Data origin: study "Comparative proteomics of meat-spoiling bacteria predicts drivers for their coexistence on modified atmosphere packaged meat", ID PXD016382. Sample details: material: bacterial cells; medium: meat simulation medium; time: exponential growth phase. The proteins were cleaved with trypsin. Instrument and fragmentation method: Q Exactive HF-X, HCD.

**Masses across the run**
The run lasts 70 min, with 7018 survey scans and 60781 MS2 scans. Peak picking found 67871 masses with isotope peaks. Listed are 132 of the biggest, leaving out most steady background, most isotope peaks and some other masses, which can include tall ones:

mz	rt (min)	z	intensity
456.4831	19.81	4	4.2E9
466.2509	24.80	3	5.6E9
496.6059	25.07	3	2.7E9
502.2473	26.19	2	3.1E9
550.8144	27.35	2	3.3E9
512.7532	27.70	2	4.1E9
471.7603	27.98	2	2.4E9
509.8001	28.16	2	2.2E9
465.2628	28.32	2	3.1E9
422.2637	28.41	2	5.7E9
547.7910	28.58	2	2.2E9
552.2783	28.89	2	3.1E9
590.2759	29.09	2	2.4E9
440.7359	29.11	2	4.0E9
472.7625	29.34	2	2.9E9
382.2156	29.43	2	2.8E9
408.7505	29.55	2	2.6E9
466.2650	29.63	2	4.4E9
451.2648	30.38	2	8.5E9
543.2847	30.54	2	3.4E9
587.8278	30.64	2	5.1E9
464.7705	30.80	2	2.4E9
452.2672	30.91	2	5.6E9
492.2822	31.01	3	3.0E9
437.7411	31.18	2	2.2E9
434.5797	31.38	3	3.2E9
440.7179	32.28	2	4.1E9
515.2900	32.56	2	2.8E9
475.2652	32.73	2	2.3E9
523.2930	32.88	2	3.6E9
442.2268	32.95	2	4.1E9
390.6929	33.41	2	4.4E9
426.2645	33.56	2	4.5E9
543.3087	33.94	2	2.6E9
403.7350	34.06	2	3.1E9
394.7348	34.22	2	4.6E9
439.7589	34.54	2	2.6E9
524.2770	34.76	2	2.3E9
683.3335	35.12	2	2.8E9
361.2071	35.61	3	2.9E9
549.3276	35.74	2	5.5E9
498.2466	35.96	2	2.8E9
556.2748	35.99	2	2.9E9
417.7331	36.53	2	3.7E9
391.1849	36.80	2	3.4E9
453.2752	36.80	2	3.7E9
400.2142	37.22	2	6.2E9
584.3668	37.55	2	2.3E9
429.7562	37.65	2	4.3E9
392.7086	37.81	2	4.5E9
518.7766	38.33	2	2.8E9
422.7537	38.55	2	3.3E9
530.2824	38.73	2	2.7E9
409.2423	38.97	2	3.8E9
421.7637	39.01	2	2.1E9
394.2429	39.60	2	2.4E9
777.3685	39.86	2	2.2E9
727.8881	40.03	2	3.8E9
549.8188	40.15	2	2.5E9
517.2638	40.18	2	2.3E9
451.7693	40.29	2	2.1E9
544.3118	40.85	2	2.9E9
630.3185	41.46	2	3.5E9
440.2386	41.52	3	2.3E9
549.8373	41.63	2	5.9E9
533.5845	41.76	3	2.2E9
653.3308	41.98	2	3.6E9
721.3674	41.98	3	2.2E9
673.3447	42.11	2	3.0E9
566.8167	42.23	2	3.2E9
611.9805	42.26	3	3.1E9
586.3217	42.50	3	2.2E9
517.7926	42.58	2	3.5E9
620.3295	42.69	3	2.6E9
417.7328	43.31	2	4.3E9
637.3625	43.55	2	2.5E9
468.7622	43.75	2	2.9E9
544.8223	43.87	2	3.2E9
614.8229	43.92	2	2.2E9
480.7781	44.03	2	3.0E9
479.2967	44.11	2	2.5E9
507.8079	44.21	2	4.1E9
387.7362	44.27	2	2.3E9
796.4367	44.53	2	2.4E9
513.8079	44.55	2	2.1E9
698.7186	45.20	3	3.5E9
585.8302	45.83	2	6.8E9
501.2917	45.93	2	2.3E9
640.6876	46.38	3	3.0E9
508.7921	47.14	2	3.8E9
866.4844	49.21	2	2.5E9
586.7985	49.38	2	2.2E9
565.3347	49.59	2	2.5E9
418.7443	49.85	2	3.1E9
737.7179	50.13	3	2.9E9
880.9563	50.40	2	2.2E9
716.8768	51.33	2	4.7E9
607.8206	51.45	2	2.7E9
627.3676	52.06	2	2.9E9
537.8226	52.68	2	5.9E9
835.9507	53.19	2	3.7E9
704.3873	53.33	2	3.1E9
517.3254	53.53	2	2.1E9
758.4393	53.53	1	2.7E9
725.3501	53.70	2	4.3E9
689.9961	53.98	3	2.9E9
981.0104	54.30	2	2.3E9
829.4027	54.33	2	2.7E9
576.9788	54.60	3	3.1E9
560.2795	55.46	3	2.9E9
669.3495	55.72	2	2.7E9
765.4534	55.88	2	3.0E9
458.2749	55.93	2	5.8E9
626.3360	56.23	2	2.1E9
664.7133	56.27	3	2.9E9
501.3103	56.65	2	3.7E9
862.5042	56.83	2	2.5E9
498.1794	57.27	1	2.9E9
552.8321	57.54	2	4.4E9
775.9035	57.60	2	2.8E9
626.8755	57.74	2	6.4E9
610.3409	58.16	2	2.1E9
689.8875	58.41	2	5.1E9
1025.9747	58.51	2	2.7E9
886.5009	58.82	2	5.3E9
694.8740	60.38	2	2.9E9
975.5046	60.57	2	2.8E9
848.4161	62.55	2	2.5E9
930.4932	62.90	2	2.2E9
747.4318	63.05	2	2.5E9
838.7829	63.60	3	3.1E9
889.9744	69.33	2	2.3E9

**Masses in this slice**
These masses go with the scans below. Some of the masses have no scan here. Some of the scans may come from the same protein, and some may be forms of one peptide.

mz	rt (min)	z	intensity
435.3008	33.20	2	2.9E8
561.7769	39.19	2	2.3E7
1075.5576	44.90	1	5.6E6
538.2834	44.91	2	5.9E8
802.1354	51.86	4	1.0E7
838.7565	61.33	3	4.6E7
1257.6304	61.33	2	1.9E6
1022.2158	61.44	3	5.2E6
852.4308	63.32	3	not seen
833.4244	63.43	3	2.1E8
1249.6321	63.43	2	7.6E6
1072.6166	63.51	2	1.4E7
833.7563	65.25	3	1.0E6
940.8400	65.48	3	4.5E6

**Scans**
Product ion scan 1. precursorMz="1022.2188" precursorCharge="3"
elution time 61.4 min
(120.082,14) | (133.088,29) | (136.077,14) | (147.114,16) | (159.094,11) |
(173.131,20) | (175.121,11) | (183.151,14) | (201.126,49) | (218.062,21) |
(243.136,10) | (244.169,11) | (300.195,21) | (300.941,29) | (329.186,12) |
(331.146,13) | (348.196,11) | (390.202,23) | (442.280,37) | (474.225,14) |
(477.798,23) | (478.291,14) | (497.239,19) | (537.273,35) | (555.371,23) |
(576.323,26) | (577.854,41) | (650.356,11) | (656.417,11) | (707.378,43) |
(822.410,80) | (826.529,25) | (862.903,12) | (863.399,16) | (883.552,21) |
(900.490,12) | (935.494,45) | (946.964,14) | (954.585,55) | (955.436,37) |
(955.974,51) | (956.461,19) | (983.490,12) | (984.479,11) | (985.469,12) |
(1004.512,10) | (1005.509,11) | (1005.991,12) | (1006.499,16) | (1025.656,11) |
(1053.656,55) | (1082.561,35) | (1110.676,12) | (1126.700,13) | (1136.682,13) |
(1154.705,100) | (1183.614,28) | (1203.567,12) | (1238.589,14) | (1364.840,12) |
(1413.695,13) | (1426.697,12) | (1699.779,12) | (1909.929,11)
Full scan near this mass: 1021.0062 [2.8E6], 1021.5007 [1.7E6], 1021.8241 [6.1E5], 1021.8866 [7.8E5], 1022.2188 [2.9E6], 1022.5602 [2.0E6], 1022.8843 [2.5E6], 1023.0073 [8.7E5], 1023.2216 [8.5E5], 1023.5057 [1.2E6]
Peaks accounted for:
147.11	y1
390.20	y3
537.27	y4
650.36	y5
707.38	y6
822.41	y7
935.49	y8
1082.56	y9
1183.61	y10
1413.70	y12
1699.78	y15
1909.93	y17
1005.99	y18²⁺
442.28	b4
555.37	b5
656.42	b6
826.53	b8
883.55	b9
954.59	b10
477.80	b10²⁺
1053.66	b11
1154.71	b12
577.85	b12²⁺
1364.84	b14
946.96	y17-NH3²⁺
1136.68	b12-H2O
1025.66	a11
1126.70	a12
173.13	internal-VT-CO
201.13	internal-VT
329.19	internal-TGLG
497.24	internal-PLGND
120.08	imm F
1006.50	y18²⁺ M+1
Proposed peptides: {"SRVVITGLGAVTPLGNDTETFLN(+0.98)GIFNEK at M+1": "strong"}
From: 3-oxoacyl-[acyl-carrier-protein] synthase 2 (fabF, A0AB35FXD6)

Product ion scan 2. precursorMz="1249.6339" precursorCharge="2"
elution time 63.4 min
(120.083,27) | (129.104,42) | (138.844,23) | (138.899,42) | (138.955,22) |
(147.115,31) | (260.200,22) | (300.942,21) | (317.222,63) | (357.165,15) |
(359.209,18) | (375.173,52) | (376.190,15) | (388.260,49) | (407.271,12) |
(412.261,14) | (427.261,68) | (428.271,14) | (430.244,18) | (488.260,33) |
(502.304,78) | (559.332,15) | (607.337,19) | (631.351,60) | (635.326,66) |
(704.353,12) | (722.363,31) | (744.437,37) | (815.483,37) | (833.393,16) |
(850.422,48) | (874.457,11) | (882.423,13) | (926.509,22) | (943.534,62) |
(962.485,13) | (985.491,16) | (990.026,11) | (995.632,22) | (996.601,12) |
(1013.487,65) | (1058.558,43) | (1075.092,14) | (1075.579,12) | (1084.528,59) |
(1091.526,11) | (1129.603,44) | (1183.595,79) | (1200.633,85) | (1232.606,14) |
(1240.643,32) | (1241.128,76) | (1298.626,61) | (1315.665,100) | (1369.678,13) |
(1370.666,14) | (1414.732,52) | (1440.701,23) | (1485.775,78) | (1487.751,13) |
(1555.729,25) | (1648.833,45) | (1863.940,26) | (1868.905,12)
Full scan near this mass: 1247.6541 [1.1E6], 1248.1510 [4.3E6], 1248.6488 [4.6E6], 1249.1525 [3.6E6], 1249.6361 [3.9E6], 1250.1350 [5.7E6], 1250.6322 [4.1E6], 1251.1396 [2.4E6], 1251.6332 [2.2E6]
Peaks accounted for:
147.12	y1
260.20	y2
317.22	y3
388.26	y4
502.30	y5
631.35	y6
744.44	y7
943.53	y9
1058.56	y10
1129.60	y11
1200.63	y12
1315.67	y13
1414.73	y14
1485.78	y15
1648.83	y16
1863.94	y18
375.17	b3
488.26	b4
635.33	b5
722.36	b6
850.42	b7
1013.49	b8
1084.53	b9
1183.60	b10
1298.63	b11
1440.70	b13
1555.73	b14
1091.53	b20²⁺
129.10	y1-H2O
926.51	y9-NH3
357.17	b3-H2O
704.35	b6-H2O
833.39	b7-NH3
607.34	a5
985.49	a8
376.19	internal-DLF
120.08	imm F
Proposed peptides: {"KMDLFSQYAVDAADQALENAGLK": "very strong"}
From: 3-oxoacyl-[acyl-carrier-protein] synthase 2 (fabF, A0AB35FXD6)

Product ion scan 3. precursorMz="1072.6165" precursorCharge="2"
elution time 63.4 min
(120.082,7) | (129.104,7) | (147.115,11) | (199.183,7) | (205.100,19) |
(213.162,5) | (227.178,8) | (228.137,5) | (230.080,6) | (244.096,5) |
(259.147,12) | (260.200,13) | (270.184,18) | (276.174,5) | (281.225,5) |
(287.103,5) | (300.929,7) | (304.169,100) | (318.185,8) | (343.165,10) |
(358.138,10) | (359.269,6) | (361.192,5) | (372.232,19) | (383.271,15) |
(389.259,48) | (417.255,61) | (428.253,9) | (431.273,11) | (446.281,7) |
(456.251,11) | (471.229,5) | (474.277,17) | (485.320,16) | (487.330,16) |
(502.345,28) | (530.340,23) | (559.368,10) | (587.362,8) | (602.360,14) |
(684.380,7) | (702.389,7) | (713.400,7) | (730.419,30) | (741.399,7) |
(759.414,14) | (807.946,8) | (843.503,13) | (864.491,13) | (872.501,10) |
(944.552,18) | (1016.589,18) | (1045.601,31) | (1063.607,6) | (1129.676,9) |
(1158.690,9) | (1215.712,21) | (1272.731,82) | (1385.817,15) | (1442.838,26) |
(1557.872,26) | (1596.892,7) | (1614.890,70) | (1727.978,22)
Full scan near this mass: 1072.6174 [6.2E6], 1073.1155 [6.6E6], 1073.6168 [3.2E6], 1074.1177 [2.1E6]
Peaks accounted for:
147.12	y1
260.20	y2
359.27	y3
487.33	y4
602.36	y5
730.42	y6
843.50	y7
944.55	y8
1045.60	y9
1158.69	y10
1215.71	y11
1272.73	y12
1385.82	y13
1442.84	y14
1557.87	y15
1614.89	y16
807.95	y16²⁺
1727.98	y17
864.49	y17²⁺
205.10	b2
304.17	b3
417.26	b4
530.34	b5
587.36	b6
702.39	b7
759.41	b8
872.50	b9
129.10	y1-H2O
1596.89	y16-H2O
684.38	b7-H2O
741.40	b8-H2O
276.17	a3
389.26	a4
502.35	a5
559.37	a6
1063.61	precursor-H2O²⁺
199.18	internal-IL-CO
213.16	internal-VI
227.18	internal-IL
228.14	internal-QV
230.08	internal-GN(+0.98)G
244.10	internal-QD
270.18	internal-GVI
343.17	internal-DQV
383.27	internal-GVIL
456.25	internal-DQVI
471.23	internal-QDQV
120.08	imm F
Proposed peptides: {"FGVILGN(+0.98)GIGGLTTIQDQVIK": "very strong"}
From: 3-oxoacyl-[acyl-carrier-protein] synthase 2 (fabF, A0AB35FXD6)

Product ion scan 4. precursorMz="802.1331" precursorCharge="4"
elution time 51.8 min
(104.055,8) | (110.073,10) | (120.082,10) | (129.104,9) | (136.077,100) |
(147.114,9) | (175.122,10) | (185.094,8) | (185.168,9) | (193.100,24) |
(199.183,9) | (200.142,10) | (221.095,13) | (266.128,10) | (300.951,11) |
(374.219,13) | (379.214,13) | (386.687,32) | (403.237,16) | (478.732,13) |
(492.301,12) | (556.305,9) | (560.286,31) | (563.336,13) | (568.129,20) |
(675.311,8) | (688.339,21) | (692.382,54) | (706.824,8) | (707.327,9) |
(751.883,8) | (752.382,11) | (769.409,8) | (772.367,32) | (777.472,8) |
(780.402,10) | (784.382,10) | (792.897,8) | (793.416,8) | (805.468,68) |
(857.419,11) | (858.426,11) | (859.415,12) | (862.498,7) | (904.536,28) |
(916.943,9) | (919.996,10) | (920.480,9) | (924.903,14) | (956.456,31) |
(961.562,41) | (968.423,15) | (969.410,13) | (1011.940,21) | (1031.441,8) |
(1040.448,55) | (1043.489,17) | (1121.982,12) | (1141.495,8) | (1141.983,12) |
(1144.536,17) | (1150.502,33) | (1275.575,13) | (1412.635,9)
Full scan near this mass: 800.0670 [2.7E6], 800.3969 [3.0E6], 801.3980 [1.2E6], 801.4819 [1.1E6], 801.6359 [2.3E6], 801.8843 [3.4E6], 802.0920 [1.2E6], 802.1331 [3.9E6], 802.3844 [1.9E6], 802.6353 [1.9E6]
Peaks accounted for:
175.12	y1
374.22	y4
560.29	y6
675.31	y7
772.37	y8
386.69	y8²⁺
956.46	y10
478.73	y10²⁺
1043.49	y11
1144.54	y12
1275.58	y13
1412.64	y14
706.82	y14²⁺
924.90	y18²⁺
968.42	y19²⁺
1011.94	y20²⁺
1040.45	y21²⁺
1121.98	y22²⁺
1150.50	y23²⁺
266.13	b3
379.21	b4
492.30	b5
563.34	b6
692.38	b7
805.47	b8
403.24	b8²⁺
904.54	b9
961.56	b10
1031.44	y21-H2O²⁺
1141.50	y23-H2O²⁺
1141.98	y23-NH3²⁺
777.47	a8
185.09	internal-SP
193.10	internal-GY-CO
221.10	internal-GY
104.06	imm M
110.07	imm H
136.08	imm Y
707.33	y14²⁺ M+1
Proposed peptides: {"GAHILAELVGYGSSSDAYHMTSPSPDGEGAAR at M+2": "very strong"}
From: 3-oxoacyl-[acyl-carrier-protein] synthase 2 (fabF, A0AB35FXD6)

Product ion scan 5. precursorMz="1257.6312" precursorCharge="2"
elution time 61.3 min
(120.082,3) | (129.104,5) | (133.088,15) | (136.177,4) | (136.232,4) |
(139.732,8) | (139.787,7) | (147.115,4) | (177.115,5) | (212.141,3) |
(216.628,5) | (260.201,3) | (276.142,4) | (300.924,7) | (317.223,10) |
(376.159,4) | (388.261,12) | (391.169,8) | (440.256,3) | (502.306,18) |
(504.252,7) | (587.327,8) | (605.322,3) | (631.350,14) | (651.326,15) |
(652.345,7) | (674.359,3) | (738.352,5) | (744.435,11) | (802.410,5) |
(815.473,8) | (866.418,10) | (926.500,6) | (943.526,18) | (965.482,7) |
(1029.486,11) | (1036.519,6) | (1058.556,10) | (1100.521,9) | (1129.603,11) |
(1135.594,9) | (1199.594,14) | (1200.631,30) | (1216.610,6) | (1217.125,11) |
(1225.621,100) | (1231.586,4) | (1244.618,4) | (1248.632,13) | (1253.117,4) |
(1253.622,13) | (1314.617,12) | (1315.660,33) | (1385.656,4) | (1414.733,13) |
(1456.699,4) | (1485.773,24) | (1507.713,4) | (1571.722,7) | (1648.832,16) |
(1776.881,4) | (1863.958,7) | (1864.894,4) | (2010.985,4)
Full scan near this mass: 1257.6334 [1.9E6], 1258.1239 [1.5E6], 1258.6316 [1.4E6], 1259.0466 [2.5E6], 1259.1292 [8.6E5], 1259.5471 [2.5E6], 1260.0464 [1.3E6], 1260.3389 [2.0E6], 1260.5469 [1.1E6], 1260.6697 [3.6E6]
Relative to scan 2, this peptide measures about 15.99 Da heavier. The peaks in common include scan 2's y10, y11, y12, y13, y14, y15, y16 and y18. Shifted by that mass: that scan's b3 to 391.17, b4 to 504.25, b5 to 651.33, b6 to 738.35, b7 to 866.42.
Peaks accounted for:
147.12	y1
260.20	y2
317.22	y3
388.26	y4
502.31	y5
631.35	y6
744.44	y7
815.47	y8
943.53	y9
1058.56	y10
1129.60	y11
1200.63	y12
1315.66	y13
1414.73	y14
1485.77	y15
1648.83	y16
1776.88	y17
1863.96	y18
2010.99	y19
276.14	b2
391.17	b3
504.25	b4
651.33	b5
738.35	b6
866.42	b7
1029.49	b8
1100.52	b9
1199.59	b10
1314.62	b11
1385.66	b12
1456.70	b13
1571.72	b14
129.10	y1-H2O
926.50	y9-NH3
212.14	b2-CH4SO
440.26	b4-CH4SO
587.33	b5-CH4SO
674.36	b6-CH4SO
965.48	b8-CH4SO
1036.52	b9-CH4SO
1135.59	b10-CH4SO
1225.62	precursor-CH4SO²⁺
1248.63	precursor-H2O²⁺
376.16	internal-M(+15.99)DL
120.08	imm F
Proposed peptides: {"KM(+15.99)DLFSQYAVDAADQALENAGLK": "very strong"}
From: 3-oxoacyl-[acyl-carrier-protein] synthase 2 (fabF, A0AB35FXD6)

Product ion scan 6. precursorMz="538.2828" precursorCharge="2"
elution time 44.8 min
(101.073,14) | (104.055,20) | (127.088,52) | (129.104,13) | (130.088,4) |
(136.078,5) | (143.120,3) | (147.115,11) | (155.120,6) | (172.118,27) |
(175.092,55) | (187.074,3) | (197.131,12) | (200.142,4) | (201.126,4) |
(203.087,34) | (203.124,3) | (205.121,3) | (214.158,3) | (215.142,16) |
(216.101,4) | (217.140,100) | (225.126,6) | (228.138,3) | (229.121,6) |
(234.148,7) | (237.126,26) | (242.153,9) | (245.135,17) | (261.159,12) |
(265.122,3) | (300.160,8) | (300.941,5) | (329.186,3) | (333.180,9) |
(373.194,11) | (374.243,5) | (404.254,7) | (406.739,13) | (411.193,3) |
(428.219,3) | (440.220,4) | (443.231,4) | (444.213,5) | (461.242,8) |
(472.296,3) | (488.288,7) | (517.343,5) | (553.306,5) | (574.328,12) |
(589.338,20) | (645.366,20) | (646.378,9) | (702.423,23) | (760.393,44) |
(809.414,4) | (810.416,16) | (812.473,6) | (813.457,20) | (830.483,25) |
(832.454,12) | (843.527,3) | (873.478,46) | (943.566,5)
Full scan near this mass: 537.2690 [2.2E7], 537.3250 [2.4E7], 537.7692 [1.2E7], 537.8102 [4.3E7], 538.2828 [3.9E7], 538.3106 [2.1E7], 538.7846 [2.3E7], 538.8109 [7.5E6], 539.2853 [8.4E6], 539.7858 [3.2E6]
Peaks accounted for:
147.12	y1
333.18	y3
461.24	y4
574.33	y5
645.37	y6
760.39	y7
873.48	y8
203.09	b2
129.10	y1-H2O
130.09	y1-NH3
200.14	y2-H2O
201.13	y2-NH3
443.23	y4-H2O
444.21	y4-NH3
175.09	a2
300.16	internal-LDA
428.22	internal-DALQ
101.07	imm Q
104.06	imm M
Proposed peptides: {"AMLDALQDAK": "very strong"}
From: 3-oxoacyl-[acyl-carrier-protein] synthase 2 (fabF, A0AB35FXD6)
Probable second peptide in the scan: MIQLTNLNK/2 at m/z 537.81, with b2 245.14, y2 261.16, b3 373.19, y3 374.24, y4 488.29, y5 589.34, y6 702.42, y7 830.48, y8 943.57

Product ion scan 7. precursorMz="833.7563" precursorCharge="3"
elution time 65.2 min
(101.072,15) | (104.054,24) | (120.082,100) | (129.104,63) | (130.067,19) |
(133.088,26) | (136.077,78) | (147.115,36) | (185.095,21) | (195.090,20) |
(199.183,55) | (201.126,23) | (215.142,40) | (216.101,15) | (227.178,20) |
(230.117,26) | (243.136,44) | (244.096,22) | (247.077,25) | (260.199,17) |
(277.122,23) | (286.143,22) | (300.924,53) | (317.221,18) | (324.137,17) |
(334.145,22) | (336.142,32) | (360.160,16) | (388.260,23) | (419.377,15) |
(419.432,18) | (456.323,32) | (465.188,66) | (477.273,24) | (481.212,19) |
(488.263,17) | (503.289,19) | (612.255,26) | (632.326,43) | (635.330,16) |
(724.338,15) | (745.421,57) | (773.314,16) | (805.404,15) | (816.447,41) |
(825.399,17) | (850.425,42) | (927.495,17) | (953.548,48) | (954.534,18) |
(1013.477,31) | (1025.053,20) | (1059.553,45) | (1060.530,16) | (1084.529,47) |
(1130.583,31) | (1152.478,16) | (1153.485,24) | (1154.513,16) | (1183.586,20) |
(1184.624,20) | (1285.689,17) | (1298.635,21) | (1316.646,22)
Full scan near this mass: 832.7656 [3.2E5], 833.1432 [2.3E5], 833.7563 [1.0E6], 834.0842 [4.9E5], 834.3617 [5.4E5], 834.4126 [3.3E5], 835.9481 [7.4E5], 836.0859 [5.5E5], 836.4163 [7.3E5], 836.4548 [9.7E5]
Against scan 2, this peptide measures about 0.99 Da heavier. Shared peaks include that scan's b8, b9, b10, b11, y1, y2, y3 and y4. Shifted by that mass: that scan's y5 to 503.29, y7 to 745.42, y10 to 1059.55, y11 to 1130.58, y13 to 1316.65.
Peaks accounted for:
147.12	y1
260.20	y2
317.22	y3
388.26	y4
503.29	y5
632.33	y6
745.42	y7
816.45	y8
1059.55	y10
1130.58	y11
1316.65	y13
488.26	b4
635.33	b5
850.43	b7
1013.48	b8
1084.53	b9
1183.59	b10
1298.64	b11
129.10	y1-H2O
927.50	y9-NH3
244.10	internal-N(+0.98)AG
286.14	internal-AVD
101.07	imm Q
104.05	imm M
120.08	imm F
136.08	imm Y
Proposed peptides: {"KMDLFSQYAVDAADQALEN(+0.98)AGLK": "very strong"}
From: 3-oxoacyl-[acyl-carrier-protein] synthase 2 (fabF, A0AB35FXD6)

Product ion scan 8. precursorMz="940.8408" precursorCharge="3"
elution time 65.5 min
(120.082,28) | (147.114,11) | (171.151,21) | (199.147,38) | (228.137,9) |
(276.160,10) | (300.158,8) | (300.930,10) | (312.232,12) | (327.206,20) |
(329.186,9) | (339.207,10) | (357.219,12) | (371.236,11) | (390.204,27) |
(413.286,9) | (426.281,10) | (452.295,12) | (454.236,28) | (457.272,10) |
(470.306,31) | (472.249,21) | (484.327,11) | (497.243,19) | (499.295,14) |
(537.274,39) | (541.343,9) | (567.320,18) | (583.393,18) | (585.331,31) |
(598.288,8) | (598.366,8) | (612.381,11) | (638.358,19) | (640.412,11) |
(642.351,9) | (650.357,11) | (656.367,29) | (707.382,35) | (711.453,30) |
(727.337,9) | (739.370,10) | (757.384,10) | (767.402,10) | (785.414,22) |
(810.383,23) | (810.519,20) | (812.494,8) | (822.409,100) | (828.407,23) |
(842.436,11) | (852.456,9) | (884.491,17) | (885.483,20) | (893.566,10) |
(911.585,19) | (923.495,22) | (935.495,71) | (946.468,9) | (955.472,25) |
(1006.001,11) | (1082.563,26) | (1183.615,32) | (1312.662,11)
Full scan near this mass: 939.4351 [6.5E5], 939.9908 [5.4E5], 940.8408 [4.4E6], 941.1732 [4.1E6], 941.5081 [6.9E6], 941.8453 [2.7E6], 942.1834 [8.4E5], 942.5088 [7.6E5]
Peaks accounted for:
147.11	y1
276.16	y2
390.20	y3
537.27	y4
650.36	y5
707.38	y6
822.41	y7
935.50	y8
1082.56	y9
1183.62	y10
1312.66	y11
955.47	y17²⁺
1006.00	y18²⁺
199.15	b2
312.23	b3
470.31	b5
583.39	b6
640.41	b7
711.45	b8
810.52	b9
946.47	y17-H2O²⁺
452.30	b5-H2O
893.57	b10-H2O
171.15	a2
228.14	internal-GLG
329.19	internal-TGLG
371.24	internal-VITG
497.24	internal-PLGND
598.29	internal-PLGNDT
120.08	imm F
Proposed peptides: {"VVITGLGAVTPLGNDTETFLN(+0.98)GIFNEK": "very strong"}
From: 3-oxoacyl-[acyl-carrier-protein] synthase 2 (fabF, A0AB35FXD6)

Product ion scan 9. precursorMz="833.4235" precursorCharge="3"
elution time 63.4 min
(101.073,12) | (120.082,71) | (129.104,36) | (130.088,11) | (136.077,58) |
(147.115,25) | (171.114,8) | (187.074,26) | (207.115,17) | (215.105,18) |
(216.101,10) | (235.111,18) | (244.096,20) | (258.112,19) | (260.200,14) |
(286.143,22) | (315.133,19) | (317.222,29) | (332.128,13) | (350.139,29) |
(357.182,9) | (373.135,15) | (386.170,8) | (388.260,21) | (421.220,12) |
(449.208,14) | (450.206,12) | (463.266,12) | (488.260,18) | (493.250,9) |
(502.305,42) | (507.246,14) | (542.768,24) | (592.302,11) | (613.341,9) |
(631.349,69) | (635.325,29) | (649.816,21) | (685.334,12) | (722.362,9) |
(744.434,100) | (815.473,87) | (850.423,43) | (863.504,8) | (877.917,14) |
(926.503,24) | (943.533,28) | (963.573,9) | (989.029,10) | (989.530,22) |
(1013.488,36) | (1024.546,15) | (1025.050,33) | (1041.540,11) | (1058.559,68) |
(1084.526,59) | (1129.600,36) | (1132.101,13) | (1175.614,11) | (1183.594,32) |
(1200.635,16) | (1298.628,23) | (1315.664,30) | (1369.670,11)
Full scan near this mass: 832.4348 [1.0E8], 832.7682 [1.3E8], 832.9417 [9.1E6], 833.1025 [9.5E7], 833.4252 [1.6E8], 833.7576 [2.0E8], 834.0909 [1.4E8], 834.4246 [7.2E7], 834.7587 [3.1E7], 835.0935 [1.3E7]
The same neutral mass as scan 2, in a different charge state and at about the same time. The peaks in common include scan 2's y5, y6, y7, y9, y10, y11, y12 and y13.
Peaks accounted for:
147.12	y1
260.20	y2
317.22	y3
388.26	y4
502.31	y5
631.35	y6
744.43	y7
815.47	y8
943.53	y9
1058.56	y10
1129.60	y11
1200.64	y12
1315.66	y13
488.26	b4
635.33	b5
722.36	b6
850.42	b7
1013.49	b8
507.25	b8²⁺
1084.53	b9
542.77	b9²⁺
1183.59	b10
592.30	b10²⁺
1298.63	b11
649.82	b11²⁺
1369.67	b12
685.33	b12²⁺
877.92	b16²⁺
129.10	y1-H2O
130.09	y1-NH3
613.34	y6-H2O
926.50	y9-NH3
463.27	y9-H2O²⁺
1041.54	y10-NH3
171.11	internal-AV
187.07	internal-DA
207.12	internal-FS-CO
215.11	internal-VD
216.10	internal-SQ
235.11	internal-FS
244.10	internal-DQ
258.11	internal-DAA
286.14	internal-AVD
315.13	internal-ADQ
357.18	internal-LEN
386.17	internal-AADQ
449.21	internal-YAVD
450.21	internal-SQYA
101.07	imm Q
120.08	imm F
136.08	imm Y
Proposed peptides: {"KMDLFSQYAVDAADQALENAGLK": "very strong"}
From: 3-oxoacyl-[acyl-carrier-protein] synthase 2 (fabF, A0AB35FXD6)

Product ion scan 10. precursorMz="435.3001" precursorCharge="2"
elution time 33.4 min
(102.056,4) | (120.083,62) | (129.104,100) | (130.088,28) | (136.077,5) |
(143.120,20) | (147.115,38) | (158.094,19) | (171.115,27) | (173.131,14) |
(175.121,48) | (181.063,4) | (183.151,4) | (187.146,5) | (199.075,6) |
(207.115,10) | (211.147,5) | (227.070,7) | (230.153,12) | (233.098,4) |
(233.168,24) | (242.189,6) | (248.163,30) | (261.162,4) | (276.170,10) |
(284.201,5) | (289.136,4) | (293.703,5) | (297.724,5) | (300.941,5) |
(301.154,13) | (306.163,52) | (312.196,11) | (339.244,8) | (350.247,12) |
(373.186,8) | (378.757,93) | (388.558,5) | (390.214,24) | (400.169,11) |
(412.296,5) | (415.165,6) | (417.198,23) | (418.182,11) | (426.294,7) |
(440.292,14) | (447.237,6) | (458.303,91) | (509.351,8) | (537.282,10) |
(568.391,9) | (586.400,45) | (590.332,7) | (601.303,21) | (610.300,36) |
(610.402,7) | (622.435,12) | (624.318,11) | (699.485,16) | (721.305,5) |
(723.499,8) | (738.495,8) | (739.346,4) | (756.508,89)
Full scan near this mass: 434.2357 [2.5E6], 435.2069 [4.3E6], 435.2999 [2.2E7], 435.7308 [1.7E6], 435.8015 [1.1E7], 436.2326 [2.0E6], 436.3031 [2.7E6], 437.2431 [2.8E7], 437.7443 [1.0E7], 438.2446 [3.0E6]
Peaks accounted for:
147.12	y1
248.16	y2
458.30	y4
586.40	y5
293.70	y5²⁺
699.49	y6
350.25	y6²⁺
756.51	y7
378.76	y7²⁺
171.12	b2
284.20	b3
412.30	b4
509.35	b5
622.44	b6
129.10	y1-H2O
130.09	y1-NH3
230.15	y2-H2O
440.29	y4-H2O
568.39	y5-H2O
738.50	y7-H2O
143.12	a2
426.29	precursor-H2O²⁺
183.15	internal-PI-CO
211.15	internal-PI
242.19	internal-IK
312.20	internal-PIT
339.24	internal-IKP
Proposed peptides: {"IGIKPITK": "very strong"}
From: 3-oxoacyl-[acyl-carrier-protein] synthase 2 (fabF, A0AB35FXD6)

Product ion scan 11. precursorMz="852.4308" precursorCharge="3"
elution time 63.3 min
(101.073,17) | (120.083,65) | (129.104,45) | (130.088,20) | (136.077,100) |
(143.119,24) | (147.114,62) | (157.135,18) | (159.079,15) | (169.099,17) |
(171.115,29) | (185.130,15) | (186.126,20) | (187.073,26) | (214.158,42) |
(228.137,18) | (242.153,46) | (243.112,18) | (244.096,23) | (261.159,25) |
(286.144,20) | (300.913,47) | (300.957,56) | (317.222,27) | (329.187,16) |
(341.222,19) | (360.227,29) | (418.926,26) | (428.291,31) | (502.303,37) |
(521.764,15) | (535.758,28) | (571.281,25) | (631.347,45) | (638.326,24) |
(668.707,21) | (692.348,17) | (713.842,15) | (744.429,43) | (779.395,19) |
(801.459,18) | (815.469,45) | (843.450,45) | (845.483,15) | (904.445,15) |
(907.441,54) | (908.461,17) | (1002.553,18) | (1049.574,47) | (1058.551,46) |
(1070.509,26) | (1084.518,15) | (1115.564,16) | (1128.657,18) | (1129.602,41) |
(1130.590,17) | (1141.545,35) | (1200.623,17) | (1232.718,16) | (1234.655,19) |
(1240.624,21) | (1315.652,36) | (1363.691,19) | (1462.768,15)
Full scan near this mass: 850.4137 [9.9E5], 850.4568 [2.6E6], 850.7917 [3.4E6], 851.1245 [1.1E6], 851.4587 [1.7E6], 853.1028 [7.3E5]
Against scan 2, this peptide measures about 57.02 Da heavier. Recurring here: scan 2's y3, y5, y6, y7, y10, y11, y12 and y13. Moved by the same mass: that scan's b5 to 692.35, b6 to 779.40, b7 to 907.44, b8 to 1070.51, b9 to 1141.55.
Peaks accounted for:
147.11	y1
317.22	y3
502.30	y5
631.35	y6
744.43	y7
815.47	y8
1058.55	y10
1129.60	y11
1200.62	y12
1315.65	y13
186.13	b1
692.35	b5
779.40	b6
907.44	b7
1070.51	b8
535.76	b8²⁺
1141.55	b9
571.28	b9²⁺
1240.62	b10
713.84	b12²⁺
1084.52	b19²⁺
129.10	y1-H2O
130.09	y1-NH3
143.12	internal-AV-CO
157.14	internal-AL-CO
159.08	internal-DA-CO
171.12	internal-AV
185.13	internal-AL
187.07	internal-DA
242.15	internal-AGL
243.11	internal-NAG
244.10	internal-DQ
286.14	internal-AVD
101.07	imm Q
120.08	imm F
136.08	imm Y
Proposed peptides: {"(+57.02)-KMDLFSQYAVDAADQALENAGLK": "weak", "K(+57.02)MDLFSQYAVDAADQALENAGLK": "very weak"}
The site of the modification is ambiguous.
From: 3-oxoacyl-[acyl-carrier-protein] synthase 2 (fabF, A0AB35FXD6), if the peptide is right

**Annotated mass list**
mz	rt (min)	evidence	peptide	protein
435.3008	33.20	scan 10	IGIKPITK	fabF
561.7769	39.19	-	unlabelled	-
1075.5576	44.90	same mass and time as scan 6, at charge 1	AMLDALQDAK	fabF
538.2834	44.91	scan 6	AMLDALQDAK	fabF
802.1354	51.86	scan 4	GAHILAELVGYGSSSDAYHMTSPSPDGEGAAR at M+2	fabF
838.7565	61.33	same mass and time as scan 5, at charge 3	KM(+15.99)DLFSQYAVDAADQALENAGLK	fabF
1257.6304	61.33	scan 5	KM(+15.99)DLFSQYAVDAADQALENAGLK	fabF
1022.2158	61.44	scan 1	SRVVITGLGAVTPLGNDTETFLN(+0.98)GIFNEK at M+1	fabF
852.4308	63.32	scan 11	(+57.02)-KMDLFSQYAVDAADQALENAGLK (uncertain)	fabF, if the peptide is right
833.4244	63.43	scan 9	KMDLFSQYAVDAADQALENAGLK	fabF
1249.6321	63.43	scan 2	KMDLFSQYAVDAADQALENAGLK	fabF
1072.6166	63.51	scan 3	FGVILGN(+0.98)GIGGLTTIQDQVIK	fabF
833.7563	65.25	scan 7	KMDLFSQYAVDAADQALEN(+0.98)AGLK	fabF
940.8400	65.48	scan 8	VVITGLGAVTPLGNDTETFLN(+0.98)GIFNEK	fabF

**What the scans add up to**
- Scans 1, 2, 3, 4, 5, 6, 7, 8, 9 and 10: 7 peptides of 3-oxoacyl-[acyl-carrier-protein] synthase 2 (fabF, A0AB35FXD6). These scans cover residues 2-38, 68-90, 107-127 and 256-297 of its 420 residues. Scan 11 may belong here too.